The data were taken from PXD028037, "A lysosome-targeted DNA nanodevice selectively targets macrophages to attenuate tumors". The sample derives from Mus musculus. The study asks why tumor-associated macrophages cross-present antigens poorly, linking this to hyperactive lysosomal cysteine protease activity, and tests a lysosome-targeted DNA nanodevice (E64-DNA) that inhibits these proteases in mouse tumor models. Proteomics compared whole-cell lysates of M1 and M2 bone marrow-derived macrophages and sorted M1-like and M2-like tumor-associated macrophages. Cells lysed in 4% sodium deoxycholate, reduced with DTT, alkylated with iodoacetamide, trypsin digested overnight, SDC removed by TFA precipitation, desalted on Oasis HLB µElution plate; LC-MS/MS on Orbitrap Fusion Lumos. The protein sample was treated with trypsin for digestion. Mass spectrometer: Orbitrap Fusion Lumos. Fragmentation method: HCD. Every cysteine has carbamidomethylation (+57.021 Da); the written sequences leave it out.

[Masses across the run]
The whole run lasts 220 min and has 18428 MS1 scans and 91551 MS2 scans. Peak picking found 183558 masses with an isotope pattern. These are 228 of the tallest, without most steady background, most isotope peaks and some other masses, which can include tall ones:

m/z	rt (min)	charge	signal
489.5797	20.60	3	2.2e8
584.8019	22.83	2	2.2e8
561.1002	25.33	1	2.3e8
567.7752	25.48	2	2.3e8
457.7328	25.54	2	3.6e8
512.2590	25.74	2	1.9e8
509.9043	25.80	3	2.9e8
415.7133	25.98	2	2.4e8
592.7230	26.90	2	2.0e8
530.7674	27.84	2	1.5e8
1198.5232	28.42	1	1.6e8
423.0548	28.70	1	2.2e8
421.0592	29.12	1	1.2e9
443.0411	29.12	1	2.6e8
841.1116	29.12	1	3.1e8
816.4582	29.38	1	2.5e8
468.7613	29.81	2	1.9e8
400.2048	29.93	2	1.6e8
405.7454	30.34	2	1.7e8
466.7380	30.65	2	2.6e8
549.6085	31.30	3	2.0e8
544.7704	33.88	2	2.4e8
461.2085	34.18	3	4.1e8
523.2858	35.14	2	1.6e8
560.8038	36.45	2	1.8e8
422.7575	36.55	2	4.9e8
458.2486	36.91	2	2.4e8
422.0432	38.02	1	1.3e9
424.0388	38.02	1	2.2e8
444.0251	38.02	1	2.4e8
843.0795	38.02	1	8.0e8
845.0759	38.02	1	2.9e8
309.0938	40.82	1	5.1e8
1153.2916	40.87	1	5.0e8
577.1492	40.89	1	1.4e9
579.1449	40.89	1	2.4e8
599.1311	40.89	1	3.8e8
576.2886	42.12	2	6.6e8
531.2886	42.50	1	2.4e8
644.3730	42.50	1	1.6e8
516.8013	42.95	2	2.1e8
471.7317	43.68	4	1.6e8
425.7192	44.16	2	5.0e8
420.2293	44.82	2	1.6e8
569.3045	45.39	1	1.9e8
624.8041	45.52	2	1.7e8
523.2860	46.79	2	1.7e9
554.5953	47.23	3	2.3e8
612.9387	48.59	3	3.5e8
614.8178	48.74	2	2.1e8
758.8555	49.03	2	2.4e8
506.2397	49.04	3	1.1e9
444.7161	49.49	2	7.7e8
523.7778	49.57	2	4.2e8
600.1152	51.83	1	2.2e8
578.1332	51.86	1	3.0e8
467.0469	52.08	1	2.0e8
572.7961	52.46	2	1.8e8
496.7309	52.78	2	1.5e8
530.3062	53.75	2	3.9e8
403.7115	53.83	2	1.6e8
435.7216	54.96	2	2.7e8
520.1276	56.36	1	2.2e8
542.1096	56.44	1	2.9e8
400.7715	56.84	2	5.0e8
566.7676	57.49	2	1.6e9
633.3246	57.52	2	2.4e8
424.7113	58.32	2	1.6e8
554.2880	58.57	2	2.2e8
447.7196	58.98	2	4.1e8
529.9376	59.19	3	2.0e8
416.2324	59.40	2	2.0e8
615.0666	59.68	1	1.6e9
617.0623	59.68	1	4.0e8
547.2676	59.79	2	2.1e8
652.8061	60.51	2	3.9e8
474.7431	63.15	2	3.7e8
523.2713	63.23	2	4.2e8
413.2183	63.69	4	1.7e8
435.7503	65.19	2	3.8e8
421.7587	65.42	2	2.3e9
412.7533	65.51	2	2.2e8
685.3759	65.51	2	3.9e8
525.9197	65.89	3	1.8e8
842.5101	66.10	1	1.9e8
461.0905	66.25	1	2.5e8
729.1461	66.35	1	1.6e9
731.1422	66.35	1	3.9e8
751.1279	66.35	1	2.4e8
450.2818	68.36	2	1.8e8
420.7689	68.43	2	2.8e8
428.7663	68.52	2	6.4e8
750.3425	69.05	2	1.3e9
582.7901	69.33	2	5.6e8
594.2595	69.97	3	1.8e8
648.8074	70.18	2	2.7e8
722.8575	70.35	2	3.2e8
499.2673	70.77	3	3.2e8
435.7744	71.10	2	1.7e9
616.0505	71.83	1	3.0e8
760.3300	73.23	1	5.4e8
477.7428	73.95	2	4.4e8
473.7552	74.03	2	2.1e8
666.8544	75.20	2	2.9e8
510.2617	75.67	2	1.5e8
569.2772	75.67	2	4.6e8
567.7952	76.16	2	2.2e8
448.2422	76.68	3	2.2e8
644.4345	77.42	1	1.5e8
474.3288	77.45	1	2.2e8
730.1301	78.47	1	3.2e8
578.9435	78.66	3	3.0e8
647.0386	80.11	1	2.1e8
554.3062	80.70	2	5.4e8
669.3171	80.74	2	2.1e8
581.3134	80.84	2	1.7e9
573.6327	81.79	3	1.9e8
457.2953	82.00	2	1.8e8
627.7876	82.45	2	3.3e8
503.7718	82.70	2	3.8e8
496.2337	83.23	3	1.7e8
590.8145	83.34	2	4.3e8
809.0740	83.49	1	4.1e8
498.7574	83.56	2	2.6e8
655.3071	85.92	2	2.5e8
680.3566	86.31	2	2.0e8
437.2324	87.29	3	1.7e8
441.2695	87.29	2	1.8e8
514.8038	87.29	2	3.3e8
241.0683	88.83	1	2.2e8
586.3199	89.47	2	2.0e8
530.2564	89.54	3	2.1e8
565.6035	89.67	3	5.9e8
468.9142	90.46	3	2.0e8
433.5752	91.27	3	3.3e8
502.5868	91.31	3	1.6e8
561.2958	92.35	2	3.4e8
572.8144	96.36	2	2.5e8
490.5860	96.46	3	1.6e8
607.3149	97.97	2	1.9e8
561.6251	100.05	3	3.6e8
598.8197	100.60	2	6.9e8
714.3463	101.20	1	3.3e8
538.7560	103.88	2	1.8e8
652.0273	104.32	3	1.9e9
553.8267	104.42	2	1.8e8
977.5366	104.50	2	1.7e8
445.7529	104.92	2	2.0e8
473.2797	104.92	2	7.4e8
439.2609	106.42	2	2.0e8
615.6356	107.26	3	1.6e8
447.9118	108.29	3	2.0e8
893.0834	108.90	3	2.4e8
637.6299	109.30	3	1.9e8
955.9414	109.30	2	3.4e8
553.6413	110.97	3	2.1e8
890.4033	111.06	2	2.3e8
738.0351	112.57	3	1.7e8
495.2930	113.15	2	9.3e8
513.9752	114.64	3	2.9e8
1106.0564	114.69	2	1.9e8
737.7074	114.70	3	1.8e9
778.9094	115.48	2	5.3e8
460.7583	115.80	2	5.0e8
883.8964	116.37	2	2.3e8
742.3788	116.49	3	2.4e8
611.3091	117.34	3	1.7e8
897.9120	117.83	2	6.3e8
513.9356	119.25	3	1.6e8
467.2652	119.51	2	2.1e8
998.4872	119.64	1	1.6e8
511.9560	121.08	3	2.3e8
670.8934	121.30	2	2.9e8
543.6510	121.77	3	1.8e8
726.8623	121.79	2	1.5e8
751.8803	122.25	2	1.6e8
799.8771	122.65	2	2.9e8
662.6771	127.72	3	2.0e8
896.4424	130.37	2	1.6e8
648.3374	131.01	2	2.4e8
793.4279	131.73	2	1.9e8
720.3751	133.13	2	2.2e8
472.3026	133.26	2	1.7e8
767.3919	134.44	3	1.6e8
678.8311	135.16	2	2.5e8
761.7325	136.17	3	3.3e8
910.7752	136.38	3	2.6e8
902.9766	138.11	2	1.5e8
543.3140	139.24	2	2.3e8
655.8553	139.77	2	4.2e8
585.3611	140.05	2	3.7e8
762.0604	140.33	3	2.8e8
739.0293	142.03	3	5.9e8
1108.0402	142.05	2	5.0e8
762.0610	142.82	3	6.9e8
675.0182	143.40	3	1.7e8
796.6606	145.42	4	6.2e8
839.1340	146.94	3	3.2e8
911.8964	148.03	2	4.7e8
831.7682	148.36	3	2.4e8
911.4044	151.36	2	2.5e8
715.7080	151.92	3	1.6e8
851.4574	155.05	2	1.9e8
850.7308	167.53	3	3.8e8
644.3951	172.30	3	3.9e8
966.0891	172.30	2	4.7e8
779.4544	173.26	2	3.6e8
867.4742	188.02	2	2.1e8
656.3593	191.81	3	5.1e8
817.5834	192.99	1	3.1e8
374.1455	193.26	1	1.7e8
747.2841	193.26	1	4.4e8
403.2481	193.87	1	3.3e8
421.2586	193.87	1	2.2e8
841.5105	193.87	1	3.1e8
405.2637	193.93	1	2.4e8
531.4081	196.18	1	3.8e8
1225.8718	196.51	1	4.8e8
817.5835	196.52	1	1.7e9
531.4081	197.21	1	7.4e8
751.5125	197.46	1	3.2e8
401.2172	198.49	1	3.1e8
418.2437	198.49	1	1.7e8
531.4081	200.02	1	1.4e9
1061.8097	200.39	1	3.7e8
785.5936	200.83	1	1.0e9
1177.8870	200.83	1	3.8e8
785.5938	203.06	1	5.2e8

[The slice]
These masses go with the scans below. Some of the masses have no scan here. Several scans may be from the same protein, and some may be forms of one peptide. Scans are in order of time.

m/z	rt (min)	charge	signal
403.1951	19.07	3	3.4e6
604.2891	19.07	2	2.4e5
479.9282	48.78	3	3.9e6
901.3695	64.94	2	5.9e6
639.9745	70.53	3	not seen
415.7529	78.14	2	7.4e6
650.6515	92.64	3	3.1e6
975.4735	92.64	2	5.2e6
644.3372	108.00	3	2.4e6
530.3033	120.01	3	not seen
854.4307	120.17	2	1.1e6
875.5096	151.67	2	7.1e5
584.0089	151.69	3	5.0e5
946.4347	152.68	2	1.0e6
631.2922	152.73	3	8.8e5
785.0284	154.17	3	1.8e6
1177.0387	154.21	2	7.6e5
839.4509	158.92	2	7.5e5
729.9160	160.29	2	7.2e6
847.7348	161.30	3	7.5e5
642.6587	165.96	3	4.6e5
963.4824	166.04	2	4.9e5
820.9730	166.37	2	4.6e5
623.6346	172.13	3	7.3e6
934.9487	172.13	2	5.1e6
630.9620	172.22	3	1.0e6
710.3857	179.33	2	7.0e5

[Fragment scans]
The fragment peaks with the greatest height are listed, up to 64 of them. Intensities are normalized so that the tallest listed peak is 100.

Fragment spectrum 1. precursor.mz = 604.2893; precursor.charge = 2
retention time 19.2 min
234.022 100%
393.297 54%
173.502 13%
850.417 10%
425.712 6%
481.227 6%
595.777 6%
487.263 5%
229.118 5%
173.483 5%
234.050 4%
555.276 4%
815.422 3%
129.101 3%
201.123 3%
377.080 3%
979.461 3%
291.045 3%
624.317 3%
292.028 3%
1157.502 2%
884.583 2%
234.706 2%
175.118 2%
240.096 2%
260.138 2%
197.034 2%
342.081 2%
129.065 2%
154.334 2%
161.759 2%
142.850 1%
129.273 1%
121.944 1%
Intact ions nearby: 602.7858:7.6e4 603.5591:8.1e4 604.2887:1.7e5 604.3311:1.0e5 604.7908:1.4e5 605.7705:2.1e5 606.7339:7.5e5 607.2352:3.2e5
Interpreted peaks: y1 +R (175.12), y5 (487.26), y6 +H (624.32), y8 +PE (850.42), y8(2+) (425.71), y9 +E (979.46), b2 +VE (229.12), y9-H2O(2+) (481.23), a2 (201.12), prec-NH3(2+) (595.78)
Rank 1: VEEPEHGASPR
How sure: 99%
Not ruled out: n/a

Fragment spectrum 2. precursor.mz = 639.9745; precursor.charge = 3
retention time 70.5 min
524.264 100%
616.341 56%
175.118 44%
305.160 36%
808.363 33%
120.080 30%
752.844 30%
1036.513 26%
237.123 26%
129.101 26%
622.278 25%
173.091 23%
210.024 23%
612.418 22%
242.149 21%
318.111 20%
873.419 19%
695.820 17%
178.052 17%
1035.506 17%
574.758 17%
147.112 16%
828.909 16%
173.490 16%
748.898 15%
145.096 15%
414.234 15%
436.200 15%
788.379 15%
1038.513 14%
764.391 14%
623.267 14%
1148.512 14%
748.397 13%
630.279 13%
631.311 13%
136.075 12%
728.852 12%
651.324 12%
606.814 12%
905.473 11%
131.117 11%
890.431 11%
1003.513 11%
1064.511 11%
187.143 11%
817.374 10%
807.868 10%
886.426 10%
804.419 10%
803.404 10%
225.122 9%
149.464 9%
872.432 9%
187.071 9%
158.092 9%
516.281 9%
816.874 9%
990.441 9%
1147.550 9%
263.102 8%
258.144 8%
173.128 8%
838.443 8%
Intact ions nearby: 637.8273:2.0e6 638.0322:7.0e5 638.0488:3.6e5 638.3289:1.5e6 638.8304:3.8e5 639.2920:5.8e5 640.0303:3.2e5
Interpreted peaks: y1 +R (175.12), y5 (651.32), y6 +H (788.38), y8 +SD (990.44), y10 +SA (1148.51), y10(2+) (574.76), y12(2+) +LE (695.82), y13(2+) +N (752.84), y14(2+) +Q (816.87), y15(2+) +I (873.42), b2 +TA (173.09), b4 +IQ (414.23), y1-NH3 (158.09), y11-H2O(2+) (630.28), y14-H2O(2+) (807.87), y14-NH3(2+) (808.36), a2 (145.10), imm. Y (136.08), y14(2+) isotope (817.37)
Rank 1: TAIQNLESASDHAQNYR
How sure: 99%
Not ruled out: n/a

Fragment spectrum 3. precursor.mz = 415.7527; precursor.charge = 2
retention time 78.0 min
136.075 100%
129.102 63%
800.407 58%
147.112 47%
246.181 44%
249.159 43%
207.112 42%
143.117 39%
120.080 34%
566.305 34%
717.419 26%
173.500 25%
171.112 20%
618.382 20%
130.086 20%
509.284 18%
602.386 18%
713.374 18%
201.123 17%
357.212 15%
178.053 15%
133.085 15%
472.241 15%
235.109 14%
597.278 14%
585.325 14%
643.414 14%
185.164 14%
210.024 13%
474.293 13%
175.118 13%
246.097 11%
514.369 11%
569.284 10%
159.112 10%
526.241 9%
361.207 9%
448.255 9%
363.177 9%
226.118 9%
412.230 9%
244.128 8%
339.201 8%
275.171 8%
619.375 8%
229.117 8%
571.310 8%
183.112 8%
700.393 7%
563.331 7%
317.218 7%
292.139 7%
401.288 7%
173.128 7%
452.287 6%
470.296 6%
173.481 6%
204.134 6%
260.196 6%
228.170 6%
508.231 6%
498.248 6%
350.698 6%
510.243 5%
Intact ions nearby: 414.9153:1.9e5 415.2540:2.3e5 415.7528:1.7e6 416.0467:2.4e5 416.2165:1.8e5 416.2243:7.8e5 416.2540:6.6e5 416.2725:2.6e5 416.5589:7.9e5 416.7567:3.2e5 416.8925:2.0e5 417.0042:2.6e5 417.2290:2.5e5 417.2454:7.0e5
Interpreted peaks: y1 +K (147.11), y3 +VD (361.21), y4 +L (474.29), y5 +K (602.39), y6 +D (717.42), b2 +ID (229.12), b3 +K (357.21), b4 +L (470.30), y1-H2O (129.10), y1-NH3 (130.09), y2-H2O (244.13), y6-NH3(2+) (350.70), b3-H2O (339.20), b4-H2O (452.29), a2 (201.12)
Rank 1: IDKLVDK
How sure: 90%
Not ruled out: IDKLDVK (5%)
Probable second peptide in the scan: VAYISFGPHAGK (3+, m/z 416.22): b2 (171.11), y2 (204.13), y3 (275.17), y4 (412.23), y5 (509.28), y6 (566.31), y7 (713.37), y8 (800.41)

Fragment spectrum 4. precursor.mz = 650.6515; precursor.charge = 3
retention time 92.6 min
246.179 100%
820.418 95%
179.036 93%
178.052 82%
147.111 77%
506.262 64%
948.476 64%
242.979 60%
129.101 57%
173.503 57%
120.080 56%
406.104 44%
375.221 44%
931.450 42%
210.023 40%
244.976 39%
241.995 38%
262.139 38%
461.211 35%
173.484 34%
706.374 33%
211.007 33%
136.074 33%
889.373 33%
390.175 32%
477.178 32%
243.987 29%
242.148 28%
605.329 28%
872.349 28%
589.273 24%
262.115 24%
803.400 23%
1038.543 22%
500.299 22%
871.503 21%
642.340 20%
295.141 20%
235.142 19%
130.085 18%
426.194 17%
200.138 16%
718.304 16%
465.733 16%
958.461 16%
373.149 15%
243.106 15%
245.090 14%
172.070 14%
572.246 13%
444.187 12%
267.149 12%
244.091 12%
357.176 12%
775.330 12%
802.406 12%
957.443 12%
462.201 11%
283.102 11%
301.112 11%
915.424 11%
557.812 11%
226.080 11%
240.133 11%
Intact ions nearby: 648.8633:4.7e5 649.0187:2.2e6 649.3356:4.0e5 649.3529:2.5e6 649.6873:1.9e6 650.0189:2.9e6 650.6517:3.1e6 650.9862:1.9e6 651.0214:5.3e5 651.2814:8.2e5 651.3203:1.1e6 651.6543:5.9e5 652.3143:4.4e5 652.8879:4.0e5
Interpreted peaks: y1 +K (147.11), y2 +D (262.14), y3 +L (375.22), y4 +M (506.26), y5 +V (605.33), y6 +T (706.37), y7 +N (820.42), y8 +Q (948.48), b2 +FN (262.12), b3 +Q (390.18), b4 +A (461.21), b5 +Q (589.27), b6 +E (718.30), b7 +G (775.33), b8 +N (889.37), y1-H2O (129.10), y1-NH3 (130.09), y7-H2O (802.41), y7-NH3 (803.40), y8-NH3 (931.45), y8-H2O(2+) (465.73), b2-NH3 (245.09), b3-NH3 (373.15), b4-NH3 (444.19), b5-NH3 (572.25), b8-NH3 (872.35), internal-GN (172.07), internal-IQ (242.15), internal-NQ (243.11), internal-EGN-H2O (283.10), internal-EGN (301.11), imm. F (120.08)
Rank 1: FNQAQEGNIQNTVMLDK
How sure: 99%
Not ruled out: n/a

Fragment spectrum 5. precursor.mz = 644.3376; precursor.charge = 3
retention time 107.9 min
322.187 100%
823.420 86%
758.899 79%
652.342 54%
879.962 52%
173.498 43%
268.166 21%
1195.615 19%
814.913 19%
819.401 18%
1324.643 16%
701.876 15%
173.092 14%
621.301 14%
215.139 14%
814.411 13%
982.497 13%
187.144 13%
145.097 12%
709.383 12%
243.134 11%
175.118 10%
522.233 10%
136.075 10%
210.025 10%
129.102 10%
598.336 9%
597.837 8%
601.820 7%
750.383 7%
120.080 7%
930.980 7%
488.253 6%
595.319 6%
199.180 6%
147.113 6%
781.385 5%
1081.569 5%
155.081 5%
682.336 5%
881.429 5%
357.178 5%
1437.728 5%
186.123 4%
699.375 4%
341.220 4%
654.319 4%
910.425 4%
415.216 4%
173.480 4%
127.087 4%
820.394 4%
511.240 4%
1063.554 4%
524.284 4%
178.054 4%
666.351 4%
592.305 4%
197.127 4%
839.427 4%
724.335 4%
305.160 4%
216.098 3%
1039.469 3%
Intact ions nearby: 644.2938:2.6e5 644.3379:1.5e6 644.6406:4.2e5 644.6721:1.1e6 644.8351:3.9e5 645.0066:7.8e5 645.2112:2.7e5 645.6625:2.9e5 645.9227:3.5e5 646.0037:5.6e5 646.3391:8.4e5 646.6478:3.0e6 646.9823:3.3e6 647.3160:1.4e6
Interpreted peaks: y1 +R (175.12), y2 +F (322.19), y7 (819.40), y8(2+) +R (488.25), y10(2+) +NL (601.82), y11(2+) +T (652.34), y12(2+) +V (701.88), y13(2+) +N (758.90), y14(2+) +E (823.42), y15(2+) +L (879.96), b2 +AT (173.09), b4 +LE (415.22), y2-NH3 (305.16), y13-NH3(2+) (750.38), y14-H2O(2+) (814.41), y14-NH3(2+) (814.91), b2-H2O (155.08), b3-H2O (268.17), a2 (145.10), internal-TL-CO (187.14), internal-PV (197.13), internal-TL (215.14), internal-TN (216.10), internal-LE (243.13), internal-LEN (357.18), imm. F (120.08)
Rank 1: ATLENVTNLRPVGEDFR
How sure: 99%
Not ruled out: n/a

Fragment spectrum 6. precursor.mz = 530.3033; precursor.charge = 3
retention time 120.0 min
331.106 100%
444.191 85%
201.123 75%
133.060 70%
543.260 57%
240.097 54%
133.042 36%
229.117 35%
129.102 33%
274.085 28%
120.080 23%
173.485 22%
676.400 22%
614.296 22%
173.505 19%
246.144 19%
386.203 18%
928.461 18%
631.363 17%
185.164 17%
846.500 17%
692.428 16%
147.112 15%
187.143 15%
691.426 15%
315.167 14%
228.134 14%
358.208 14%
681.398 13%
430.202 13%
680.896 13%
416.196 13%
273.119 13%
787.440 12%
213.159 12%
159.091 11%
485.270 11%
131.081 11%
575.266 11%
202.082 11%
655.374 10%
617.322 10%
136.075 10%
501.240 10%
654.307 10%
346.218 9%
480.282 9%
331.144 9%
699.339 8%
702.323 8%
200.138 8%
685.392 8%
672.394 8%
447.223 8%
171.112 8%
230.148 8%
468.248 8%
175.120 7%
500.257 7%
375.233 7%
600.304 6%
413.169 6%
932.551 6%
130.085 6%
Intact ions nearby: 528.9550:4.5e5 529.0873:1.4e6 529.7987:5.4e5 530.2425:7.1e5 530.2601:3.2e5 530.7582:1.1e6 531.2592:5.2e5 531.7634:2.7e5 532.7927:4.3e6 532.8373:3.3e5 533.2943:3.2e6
Interpreted peaks: y1 +K (147.11), y4 +GYL (480.28), y6 +PV (676.40), y8 +KQ (932.55), y11(2+) +DIT (631.36), y12(2+) +V (680.90), b2 +DL (229.12), y1-H2O (129.10), y1-NH3 (130.09), y7-NH3 (787.44), a2 (201.12), imm. Y (136.08), y12(2+) isotope (681.40)
Rank 1: DLVDITKQPVGYLK
How sure: 90%
Not ruled out: n/a

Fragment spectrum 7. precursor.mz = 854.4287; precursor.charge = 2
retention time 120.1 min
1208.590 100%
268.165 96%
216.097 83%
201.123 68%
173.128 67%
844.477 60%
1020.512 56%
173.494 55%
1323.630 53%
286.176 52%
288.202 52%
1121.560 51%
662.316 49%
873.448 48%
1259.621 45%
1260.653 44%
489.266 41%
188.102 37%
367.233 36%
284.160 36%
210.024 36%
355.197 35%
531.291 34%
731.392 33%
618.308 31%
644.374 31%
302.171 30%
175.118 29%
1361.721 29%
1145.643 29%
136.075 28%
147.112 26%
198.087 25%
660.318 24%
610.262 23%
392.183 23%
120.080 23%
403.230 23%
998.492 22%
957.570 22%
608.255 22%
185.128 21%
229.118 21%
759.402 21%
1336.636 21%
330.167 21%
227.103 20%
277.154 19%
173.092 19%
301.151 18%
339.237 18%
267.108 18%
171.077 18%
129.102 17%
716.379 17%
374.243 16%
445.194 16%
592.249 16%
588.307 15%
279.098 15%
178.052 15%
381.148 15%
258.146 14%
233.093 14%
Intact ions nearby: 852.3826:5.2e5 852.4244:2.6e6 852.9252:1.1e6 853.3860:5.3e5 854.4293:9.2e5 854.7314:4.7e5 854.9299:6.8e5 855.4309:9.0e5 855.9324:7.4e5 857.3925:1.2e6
Interpreted peaks: y1 +K (147.11), y3 +VQ (374.24), y4 +D (489.27), y5 +E (618.31), y6 +L (731.39), y7 +L (844.48), y8 +I (957.57), y10 +ST (1145.64), y11 +D (1260.65), y12 +T (1361.72), b2 +NT (216.10), y1-H2O (129.10), y2-NH3 (258.15), b2-H2O (198.09), a2 (188.10), internal-STI-H2O (284.16), internal-STI (302.17)
Rank 1: NTMTDSTILLEDVQK
How sure: 99%
Not ruled out: n/a

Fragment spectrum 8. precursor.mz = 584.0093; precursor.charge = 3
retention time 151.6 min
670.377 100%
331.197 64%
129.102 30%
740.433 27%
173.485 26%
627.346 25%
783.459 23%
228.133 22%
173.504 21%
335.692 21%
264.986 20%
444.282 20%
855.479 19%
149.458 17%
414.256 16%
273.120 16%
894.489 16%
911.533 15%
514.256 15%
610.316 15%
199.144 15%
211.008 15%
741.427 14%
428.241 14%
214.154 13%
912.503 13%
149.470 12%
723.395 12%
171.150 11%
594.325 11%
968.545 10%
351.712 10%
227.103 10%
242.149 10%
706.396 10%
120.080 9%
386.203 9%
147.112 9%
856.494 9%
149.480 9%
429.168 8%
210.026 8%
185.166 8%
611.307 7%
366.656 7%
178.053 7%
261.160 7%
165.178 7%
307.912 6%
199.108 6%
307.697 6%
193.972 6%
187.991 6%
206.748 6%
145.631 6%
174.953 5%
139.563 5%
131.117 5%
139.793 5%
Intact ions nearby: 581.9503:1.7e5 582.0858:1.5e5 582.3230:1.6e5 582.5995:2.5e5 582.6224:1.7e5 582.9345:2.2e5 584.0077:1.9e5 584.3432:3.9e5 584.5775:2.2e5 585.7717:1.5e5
Interpreted peaks: y1 +K (147.11), y3 +PS (331.20), y4 +L (444.28), y6 +PE (670.38), y6(2+) (335.69), y7 +L (783.46), b2 +LQ (242.15), b5 +SNA (514.26), b6 +L (627.35), b7 +L (740.43), y1-H2O (129.10), y8-NH3 (894.49), b6-NH3 (610.32), b7-NH3 (723.40), a2 (214.15), internal-PE-CO (199.11), internal-PE (227.10), internal-VQ (228.13), internal-SNA (273.12), internal-SNAL (386.20)
Rank 1: LQSNALLVQLPELPSK
How sure: 99%
Not ruled out: n/a

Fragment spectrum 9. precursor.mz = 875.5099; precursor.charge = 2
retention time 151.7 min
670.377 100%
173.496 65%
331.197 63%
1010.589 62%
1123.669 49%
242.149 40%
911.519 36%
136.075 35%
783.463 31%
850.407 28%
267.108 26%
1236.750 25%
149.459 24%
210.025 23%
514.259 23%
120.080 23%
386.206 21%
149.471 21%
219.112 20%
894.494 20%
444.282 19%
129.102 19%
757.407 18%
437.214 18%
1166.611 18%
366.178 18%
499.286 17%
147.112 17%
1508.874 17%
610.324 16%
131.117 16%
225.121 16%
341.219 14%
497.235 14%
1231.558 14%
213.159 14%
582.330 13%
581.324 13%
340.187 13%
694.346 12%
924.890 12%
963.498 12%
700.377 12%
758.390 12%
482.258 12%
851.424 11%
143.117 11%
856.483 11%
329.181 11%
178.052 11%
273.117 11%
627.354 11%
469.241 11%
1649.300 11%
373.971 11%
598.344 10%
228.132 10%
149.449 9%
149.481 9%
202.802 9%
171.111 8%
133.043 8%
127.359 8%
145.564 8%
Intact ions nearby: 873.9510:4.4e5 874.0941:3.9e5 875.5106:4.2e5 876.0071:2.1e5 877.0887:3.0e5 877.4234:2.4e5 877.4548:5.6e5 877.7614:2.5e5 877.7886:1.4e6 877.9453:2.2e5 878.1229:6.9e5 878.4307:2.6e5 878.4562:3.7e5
Same neutral mass as scan 8, at another charge and at about the same time. The peaks in common include that scan's b2, b5, y1, y3, y4, y6 and y7.
Interpreted peaks: y1 +K (147.11), y3 +PS (331.20), y4 +L (444.28), y6 +PE (670.38), y7 +L (783.46), y8 +Q (911.52), y9 +V (1010.59), y10 +L (1123.67), y11 +L (1236.75), y14 +SNA (1508.87), b2 +LQ (242.15), b3 +S (329.18), b5 +NA (514.26), y1-H2O (129.10), y8-NH3 (894.49), b2-NH3 (225.12), b5-NH3 (497.24), b6-NH3 (610.32), internal-LV (213.16), internal-VQ (228.13), internal-SNA (273.12), internal-LPE (340.19), internal-LVQ (341.22), internal-SNAL (386.21)
Rank 1: LQSNALLVQLPELPSK
How sure: 99%
Not ruled out: n/a

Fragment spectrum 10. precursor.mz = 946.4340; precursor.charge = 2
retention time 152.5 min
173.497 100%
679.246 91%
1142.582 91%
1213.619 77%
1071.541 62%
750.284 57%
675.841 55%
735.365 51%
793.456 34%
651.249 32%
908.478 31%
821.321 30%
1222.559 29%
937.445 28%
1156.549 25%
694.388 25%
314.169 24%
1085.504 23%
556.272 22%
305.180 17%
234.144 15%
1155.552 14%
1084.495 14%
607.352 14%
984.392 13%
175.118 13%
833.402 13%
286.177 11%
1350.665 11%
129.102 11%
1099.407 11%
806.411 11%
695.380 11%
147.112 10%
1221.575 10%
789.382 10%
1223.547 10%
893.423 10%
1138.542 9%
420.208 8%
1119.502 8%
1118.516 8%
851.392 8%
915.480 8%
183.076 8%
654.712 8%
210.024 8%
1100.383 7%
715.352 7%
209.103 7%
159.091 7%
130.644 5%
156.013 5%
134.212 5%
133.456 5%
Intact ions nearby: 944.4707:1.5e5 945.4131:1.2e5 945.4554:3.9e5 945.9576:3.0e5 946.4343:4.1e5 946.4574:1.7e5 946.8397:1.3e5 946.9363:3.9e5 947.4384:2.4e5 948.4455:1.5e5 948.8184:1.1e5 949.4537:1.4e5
Interpreted peaks: y1 +R (175.12), y5 (607.35), y6 +S (694.39), y7 +V (793.46), y8 +D (908.48), y9 +Y (1071.54), y10 +A (1142.58), y11 +A (1213.62), y12 +H (1350.67), y12(2+) (675.84), y14(2+) +WE (833.40), b5 (679.25), b6 +A (750.28), b7 +A (821.32), b8 +Y (984.39), b9 +D (1099.41), a5 (651.25), internal-HA (209.10), internal-ATI (286.18), imm. W (159.09)
Rank 1: (pyro)-QDWEHAAYDVSFATIR
How sure: 99%
Not ruled out: n/a

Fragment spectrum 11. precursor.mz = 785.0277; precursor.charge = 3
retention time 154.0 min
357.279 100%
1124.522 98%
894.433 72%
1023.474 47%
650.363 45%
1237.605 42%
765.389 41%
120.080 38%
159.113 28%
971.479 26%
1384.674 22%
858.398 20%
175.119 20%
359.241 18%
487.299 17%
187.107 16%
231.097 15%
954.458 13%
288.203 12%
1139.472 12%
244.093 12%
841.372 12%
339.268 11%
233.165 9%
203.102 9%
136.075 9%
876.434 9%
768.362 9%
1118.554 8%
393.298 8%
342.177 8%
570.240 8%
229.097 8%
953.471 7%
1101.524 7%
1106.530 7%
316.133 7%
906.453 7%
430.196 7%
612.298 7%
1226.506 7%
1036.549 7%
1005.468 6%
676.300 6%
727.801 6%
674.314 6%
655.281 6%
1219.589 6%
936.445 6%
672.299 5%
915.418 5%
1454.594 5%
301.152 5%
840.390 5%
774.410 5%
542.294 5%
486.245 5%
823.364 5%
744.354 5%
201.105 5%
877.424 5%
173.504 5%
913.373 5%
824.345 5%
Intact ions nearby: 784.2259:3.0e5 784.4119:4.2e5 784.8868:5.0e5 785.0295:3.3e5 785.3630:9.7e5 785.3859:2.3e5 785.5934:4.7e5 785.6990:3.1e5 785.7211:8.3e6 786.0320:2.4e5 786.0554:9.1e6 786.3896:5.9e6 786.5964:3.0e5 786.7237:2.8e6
Interpreted peaks: y1 +R (175.12), y7 (913.37), y9 +PE (1139.47), y9(2+) (570.24), y10 +S (1226.51), y12 +PM (1454.59), y12(2+) (727.80), imm. F (120.08)
Rank 1: LQTTDNLLPMSPEEFDEMSR
How sure: 90%
Not ruled out: n/a
Probable second peptide in the scan: SVNESLNNLFITEEDYQALR (3+, m/z 785.72): b2 (187.11), y2 (288.20), b3 (301.15), y3 (359.24), b4 (430.20), y4 (487.30), y5 (650.36), b7 (744.35), y6 (765.39), b8 (858.40), y7 (894.43), b9 (971.48), y8 (1023.47), b10 (1118.55), y9 (1124.52), y10 (1237.61), y11 (1384.67)

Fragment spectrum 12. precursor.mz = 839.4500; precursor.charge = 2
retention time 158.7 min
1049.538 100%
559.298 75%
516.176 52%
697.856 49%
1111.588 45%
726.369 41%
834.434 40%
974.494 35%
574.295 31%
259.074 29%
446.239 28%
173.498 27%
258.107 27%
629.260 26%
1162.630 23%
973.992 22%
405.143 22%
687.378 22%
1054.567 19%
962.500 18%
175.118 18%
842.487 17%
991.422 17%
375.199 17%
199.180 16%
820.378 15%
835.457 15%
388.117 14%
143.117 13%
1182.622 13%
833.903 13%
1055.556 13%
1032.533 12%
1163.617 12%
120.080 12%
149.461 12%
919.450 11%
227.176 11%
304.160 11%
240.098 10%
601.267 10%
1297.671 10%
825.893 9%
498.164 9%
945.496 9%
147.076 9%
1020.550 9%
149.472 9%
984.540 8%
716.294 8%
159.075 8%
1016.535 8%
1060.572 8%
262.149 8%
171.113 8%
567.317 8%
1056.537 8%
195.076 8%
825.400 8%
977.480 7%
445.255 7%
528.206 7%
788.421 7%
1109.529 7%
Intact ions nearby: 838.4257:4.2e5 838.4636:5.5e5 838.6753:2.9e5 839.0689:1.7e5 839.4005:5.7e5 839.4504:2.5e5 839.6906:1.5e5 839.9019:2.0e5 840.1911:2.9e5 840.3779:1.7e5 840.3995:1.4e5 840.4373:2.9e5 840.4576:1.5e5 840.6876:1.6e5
Interpreted peaks: y1 +R (175.12), y4 +PWT (559.30), y7 +GLI (842.49), y9 +PD (1054.57), y10 +G (1111.59), y11 +A (1182.62), y12 +N(deam) (1297.67), y13(2+) +P (697.86), y14(2+) +G (726.37), b2 +LL (227.18), b6 (567.32), a2 (199.18)
Rank 1: LLGPN(deam)AGPDGLIPWTR
How sure: 98%
Not ruled out: n/a

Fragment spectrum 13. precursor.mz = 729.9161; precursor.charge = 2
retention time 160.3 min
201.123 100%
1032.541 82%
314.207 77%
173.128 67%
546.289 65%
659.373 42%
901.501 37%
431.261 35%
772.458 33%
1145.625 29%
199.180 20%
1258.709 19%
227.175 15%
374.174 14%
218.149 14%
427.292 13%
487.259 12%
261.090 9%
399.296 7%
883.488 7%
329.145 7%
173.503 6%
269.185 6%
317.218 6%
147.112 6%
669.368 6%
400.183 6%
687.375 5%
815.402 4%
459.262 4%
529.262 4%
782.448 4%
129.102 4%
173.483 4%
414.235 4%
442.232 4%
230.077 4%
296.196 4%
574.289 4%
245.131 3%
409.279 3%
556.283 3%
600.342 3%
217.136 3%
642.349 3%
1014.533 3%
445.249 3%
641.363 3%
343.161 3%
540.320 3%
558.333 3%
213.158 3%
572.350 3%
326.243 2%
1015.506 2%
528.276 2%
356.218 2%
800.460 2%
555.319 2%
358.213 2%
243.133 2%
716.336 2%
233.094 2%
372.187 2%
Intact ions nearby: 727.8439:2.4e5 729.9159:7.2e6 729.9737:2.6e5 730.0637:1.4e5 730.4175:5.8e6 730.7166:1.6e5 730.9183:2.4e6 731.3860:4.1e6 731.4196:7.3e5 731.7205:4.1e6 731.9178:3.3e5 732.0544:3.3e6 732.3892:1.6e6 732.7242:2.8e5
Interpreted peaks: no ion series assigned
Rank 1: unidentified

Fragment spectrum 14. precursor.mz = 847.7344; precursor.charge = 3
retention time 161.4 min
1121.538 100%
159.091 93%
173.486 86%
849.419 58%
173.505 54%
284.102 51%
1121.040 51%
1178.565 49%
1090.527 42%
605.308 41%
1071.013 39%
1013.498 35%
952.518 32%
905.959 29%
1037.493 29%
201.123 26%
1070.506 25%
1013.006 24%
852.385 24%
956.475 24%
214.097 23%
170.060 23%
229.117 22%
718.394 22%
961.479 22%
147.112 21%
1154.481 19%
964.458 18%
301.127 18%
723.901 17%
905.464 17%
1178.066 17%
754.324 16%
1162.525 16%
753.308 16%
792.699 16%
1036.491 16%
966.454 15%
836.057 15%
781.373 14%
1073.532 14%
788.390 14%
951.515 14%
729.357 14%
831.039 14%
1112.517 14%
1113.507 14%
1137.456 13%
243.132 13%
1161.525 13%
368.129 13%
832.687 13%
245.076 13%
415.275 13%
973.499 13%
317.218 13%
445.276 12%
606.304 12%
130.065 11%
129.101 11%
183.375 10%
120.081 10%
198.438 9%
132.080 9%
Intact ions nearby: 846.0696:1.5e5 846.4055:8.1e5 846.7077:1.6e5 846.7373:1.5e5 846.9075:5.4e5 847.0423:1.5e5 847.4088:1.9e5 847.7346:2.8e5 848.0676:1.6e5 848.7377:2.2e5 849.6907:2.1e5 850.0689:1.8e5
Interpreted peaks: y1 +K (147.11), y3 +GL (317.22), y4 +Q (445.28), y5 +C (605.31), y6 +I (718.39), y8 +DQ (961.48), y9 +E (1090.53), y16(2+) (905.46), y18(2+) +NT (1013.01), y19(2+) +D (1070.51), y20(2+) +T (1121.04), y21(2+) +N (1178.07), b2 +WN (301.13), b10 (1154.48), y1-H2O (129.10), y20-NH3(2+) (1112.52), b2-NH3 (284.10), b10-NH3 (1137.46), imm. W (159.09), y16(2+) isotope (905.96), y19(2+) isotope (1071.01), y20(2+) isotope (1121.54)
Rank 1: WNTDNTLGTEIAIEDQICQGLK with a sodium ion in place of a proton (+21.982 Da); the site is not settled
How sure: 90%
Not ruled out: n/a

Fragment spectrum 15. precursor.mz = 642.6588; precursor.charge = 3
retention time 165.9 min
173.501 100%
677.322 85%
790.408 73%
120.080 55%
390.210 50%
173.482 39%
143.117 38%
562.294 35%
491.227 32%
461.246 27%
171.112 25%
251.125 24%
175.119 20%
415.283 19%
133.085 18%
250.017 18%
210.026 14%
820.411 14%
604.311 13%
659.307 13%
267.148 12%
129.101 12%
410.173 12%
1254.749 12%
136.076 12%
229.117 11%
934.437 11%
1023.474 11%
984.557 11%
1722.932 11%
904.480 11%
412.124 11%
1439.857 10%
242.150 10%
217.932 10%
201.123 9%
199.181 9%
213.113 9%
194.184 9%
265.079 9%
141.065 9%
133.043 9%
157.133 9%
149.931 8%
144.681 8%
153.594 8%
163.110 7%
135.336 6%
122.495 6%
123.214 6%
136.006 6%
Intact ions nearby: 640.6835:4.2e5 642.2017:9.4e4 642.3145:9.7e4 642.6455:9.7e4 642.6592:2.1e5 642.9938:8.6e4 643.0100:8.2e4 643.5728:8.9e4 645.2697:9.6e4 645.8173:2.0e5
Interpreted peaks: y1 +R (175.12), y4 +GAS (390.21), y5 +A (461.25), y6 +T (562.29), y7 +D (677.32), y8 +I (790.41), b2 +AV (171.11), b9 (1023.47), y7-H2O (659.31), a2 (143.12), internal-DL-CO (201.12), internal-DL (229.12), internal-FFD (410.17), imm. F (120.08)
Rank 1: AVFFDLDNTLIDTAGASR
How sure: 90%
Not ruled out: n/a

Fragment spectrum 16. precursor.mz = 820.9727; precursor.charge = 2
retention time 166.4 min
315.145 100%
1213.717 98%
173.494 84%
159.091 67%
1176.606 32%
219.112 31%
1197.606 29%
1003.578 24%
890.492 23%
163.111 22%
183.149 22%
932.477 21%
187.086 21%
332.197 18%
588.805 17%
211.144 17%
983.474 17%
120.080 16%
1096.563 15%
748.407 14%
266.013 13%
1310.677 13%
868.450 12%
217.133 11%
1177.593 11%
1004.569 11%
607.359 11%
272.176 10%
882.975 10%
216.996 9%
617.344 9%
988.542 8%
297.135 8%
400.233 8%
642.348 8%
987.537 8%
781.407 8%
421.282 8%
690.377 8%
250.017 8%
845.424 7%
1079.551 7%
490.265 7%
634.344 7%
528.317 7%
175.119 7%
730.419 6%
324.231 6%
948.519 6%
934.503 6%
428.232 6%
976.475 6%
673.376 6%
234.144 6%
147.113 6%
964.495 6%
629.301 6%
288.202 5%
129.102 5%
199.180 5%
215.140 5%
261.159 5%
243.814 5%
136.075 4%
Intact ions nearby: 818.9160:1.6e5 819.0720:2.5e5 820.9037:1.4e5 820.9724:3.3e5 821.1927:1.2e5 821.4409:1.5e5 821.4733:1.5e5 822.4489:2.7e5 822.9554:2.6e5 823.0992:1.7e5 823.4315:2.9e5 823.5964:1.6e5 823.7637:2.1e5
Interpreted peaks: y1 +K (147.11), y5 (490.27), y7 +TV (690.38), y9 +TV (890.49), y10 +L (1003.58), y12 +PI (1213.72), y12(2+) (607.36), b3 +GAW (315.15), b4 +I (428.23), y1-H2O (129.10), b3-H2O (297.14), a4 (400.23), imm. W (159.09)
Rank 1: GAWIPILTVTVQGSAK
How sure: 90%
Not ruled out: n/a

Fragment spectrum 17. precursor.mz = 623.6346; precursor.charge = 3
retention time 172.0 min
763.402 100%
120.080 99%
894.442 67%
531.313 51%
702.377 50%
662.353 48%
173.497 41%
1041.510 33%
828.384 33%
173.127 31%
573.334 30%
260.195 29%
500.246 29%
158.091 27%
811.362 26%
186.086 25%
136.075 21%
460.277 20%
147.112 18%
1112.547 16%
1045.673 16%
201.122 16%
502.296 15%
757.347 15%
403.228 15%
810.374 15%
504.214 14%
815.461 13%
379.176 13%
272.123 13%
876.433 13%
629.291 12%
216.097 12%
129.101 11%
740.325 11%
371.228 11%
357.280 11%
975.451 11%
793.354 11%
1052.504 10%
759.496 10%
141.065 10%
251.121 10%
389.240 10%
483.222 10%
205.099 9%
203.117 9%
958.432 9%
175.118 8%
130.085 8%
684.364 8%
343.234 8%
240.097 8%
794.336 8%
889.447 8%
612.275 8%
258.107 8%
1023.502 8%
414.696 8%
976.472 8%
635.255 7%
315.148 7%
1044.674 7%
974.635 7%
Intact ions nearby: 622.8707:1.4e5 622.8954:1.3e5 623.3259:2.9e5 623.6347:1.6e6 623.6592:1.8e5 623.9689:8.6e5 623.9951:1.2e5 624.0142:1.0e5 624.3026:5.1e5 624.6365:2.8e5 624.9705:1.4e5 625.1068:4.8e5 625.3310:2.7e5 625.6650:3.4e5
Interpreted peaks: y1 +K (147.11), y2 +I (260.20), y3 +E (389.24), y4 +A (460.28), y5 +A (531.31), y6 +M (662.35), y7 +T (763.40), y8 +M (894.44), y9 +F (1041.51), y10 +A (1112.55), b2 +NA (186.09), b5 +TNV (500.25), b6 +E (629.29), b7 +Q (757.35), b8 +A (828.38), b9 +F (975.45), y1-H2O (129.10), y1-NH3 (130.09), y3-H2O (371.23), y8-H2O (876.43), y9-H2O (1023.50), b5-NH3 (483.22), b7-NH3 (740.33), b8-H2O (810.37), b8-NH3 (811.36), b9-NH3 (958.43), a2 (158.09), internal-TN (216.10), internal-EQ-H2O (240.10), internal-EQ (258.11), internal-AAE (272.12), imm. F (120.08)
Rank 1: NATNVEQAFMTMAAEIK
How sure: 99%
Not ruled out: n/a

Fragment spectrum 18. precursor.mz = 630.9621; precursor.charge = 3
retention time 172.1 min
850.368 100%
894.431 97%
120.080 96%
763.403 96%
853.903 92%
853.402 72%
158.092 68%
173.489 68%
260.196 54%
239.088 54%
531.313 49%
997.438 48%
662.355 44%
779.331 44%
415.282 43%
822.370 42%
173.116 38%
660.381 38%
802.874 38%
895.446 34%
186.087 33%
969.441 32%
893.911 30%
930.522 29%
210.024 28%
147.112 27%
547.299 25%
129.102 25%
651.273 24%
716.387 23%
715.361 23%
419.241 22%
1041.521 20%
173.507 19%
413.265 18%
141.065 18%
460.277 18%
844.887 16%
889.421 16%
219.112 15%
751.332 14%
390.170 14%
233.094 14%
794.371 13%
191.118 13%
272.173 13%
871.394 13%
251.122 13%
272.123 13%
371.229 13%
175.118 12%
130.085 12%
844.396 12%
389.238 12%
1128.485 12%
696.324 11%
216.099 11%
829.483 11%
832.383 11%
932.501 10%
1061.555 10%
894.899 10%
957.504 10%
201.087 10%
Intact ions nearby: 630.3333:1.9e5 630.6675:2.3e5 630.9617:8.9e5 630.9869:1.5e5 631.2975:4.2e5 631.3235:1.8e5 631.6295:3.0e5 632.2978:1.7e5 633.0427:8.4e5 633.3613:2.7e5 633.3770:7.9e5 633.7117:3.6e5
Against scan 17, the neutral mass is about 21.98 Da heavier. The peaks in common include scan 17's y2, y3, y4, y5, y6, y7, y8 and y9. Shifted by that mass: that scan's b6 to 651.27, b7 to 779.33, b8 to 850.37, b9 to 997.44.
Interpreted peaks: y1 +K (147.11), y2 +I (260.20), y3 +E (389.24), y4 +A (460.28), y5 +A (531.31), y6 +M (662.36), y7 +T (763.40), y8 +M (894.43), y9 +F (1041.52), y12(2+) +E(na)QA (696.32), y14(2+) +NV (802.87), y15(2+) +T (853.40), b2 +NA (186.09), b6 (651.27), b7 +Q (779.33), b8 +A (850.37), b9 +F (997.44), b10 +M (1128.49), y1-H2O (129.10), y1-NH3 (130.09), y3-H2O (371.23), y14-NH3(2+) (794.37), y15-H2O(2+) (844.40), y15-NH3(2+) (844.89), a2 (158.09), a7 (751.33), a8 (822.37), a9 (969.44), internal-AF-CO (191.12), internal-AE (201.09), internal-TN (216.10), internal-AF (219.11), internal-MT (233.09), internal-AAE (272.12), imm. F (120.08), y15(2+) isotope (853.90)
Rank 1: NATNVEQAFMTMAAEIK with a sodium ion in place of a proton (+21.982 Da) (unlocalised)
How sure: 90%
Not ruled out: n/a

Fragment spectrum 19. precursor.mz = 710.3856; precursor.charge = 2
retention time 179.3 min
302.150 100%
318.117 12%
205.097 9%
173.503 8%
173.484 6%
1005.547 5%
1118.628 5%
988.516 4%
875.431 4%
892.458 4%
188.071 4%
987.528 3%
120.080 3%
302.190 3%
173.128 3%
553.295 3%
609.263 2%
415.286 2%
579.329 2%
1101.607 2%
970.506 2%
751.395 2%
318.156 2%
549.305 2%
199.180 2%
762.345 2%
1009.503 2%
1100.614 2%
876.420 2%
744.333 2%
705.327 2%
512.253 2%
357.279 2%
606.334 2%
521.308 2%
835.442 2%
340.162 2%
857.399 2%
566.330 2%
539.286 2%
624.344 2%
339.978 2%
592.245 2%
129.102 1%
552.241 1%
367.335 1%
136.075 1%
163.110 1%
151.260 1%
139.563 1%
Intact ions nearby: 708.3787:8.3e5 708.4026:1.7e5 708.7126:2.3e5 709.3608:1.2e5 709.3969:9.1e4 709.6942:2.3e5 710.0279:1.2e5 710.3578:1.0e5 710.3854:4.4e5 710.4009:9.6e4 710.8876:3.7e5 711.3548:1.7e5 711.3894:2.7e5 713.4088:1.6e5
Interpreted peaks: y1 +W (205.10), y2 +P (302.15), b6 (566.33), b9 +GPD (835.44), b10 +G (892.46), b11 +L (1005.55), b12 +I (1118.63), b6-NH3 (549.31), b7-NH3 (606.33), b10-NH3 (875.43), b11-H2O (987.53), b11-NH3 (988.52), b12-H2O (1100.61), b12-NH3 (1101.61), a2 (199.18), internal-GPNA (340.16)
Rank 1: LLGPNAGPDGLIPW
How sure: 90%
Not ruled out: n/a

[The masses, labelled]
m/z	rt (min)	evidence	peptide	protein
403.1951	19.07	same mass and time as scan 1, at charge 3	VEEPEHGASPR	Fam241a
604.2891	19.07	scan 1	VEEPEHGASPR	Fam241a
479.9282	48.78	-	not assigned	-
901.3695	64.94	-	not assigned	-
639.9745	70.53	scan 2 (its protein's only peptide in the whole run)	TAIQNLESASDHAQNYR	Gcfc2 (rests on one peptide)
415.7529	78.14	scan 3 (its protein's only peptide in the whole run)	IDKLVDK	Neurl4 (rests on one peptide)
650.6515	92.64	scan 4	FNQAQEGNIQNTVMLDK	Stat1
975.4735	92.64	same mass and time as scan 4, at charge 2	FNQAQEGNIQNTVMLDK	Stat1
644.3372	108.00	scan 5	ATLENVTNLRPVGEDFR	Czib
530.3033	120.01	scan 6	DLVDITKQPVGYLK	Gtf2f2
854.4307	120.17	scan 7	NTMTDSTILLEDVQK	Myo5a
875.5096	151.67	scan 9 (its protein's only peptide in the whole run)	LQSNALLVQLPELPSK	Snx10 (rests on one peptide)
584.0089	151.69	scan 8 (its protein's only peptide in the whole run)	LQSNALLVQLPELPSK	Snx10 (rests on one peptide)
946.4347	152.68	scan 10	(pyro)-QDWEHAAYDVSFATIR	Stat1
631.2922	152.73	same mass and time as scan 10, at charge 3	(pyro)-QDWEHAAYDVSFATIR	Stat1
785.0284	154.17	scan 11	LQTTDNLLPMSPEEFDEMSR	Stat1
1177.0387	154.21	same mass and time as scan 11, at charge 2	LQTTDNLLPMSPEEFDEMSR	Stat1
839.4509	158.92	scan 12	LLGPN(deam)AGPDGLIPWTR	Stat1
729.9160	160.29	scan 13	not assigned	-
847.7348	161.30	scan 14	WNTDNTLGTEIAIEDQICQGLK + a sodium ion in place of a proton (+21.982 Da) (site open)	Vdac2
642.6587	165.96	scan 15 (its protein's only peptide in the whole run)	AVFFDLDNTLIDTAGASR	Nanp (rests on one peptide)
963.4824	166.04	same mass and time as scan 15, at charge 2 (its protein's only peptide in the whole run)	AVFFDLDNTLIDTAGASR	Nanp (rests on one peptide)
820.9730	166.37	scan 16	GAWIPILTVTVQGSAK	Mon2
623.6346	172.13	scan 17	NATNVEQAFMTMAAEIK	Rab1b
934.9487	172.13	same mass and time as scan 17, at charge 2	NATNVEQAFMTMAAEIK	Rab1b
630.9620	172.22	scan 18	NATNVEQAFMTMAAEIK + a sodium ion in place of a proton (+21.982 Da) (site open)	Rab1b
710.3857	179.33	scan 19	LLGPNAGPDGLIPW	Stat1

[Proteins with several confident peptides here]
- Scans 4, 10, 11, 12 and 19: 5 peptides of Signal transducer and activator of transcription 1 (Stat1, P42225). These scans cover residues 41-56, 122-138, 526-541 and 717-736 of its 749 residues.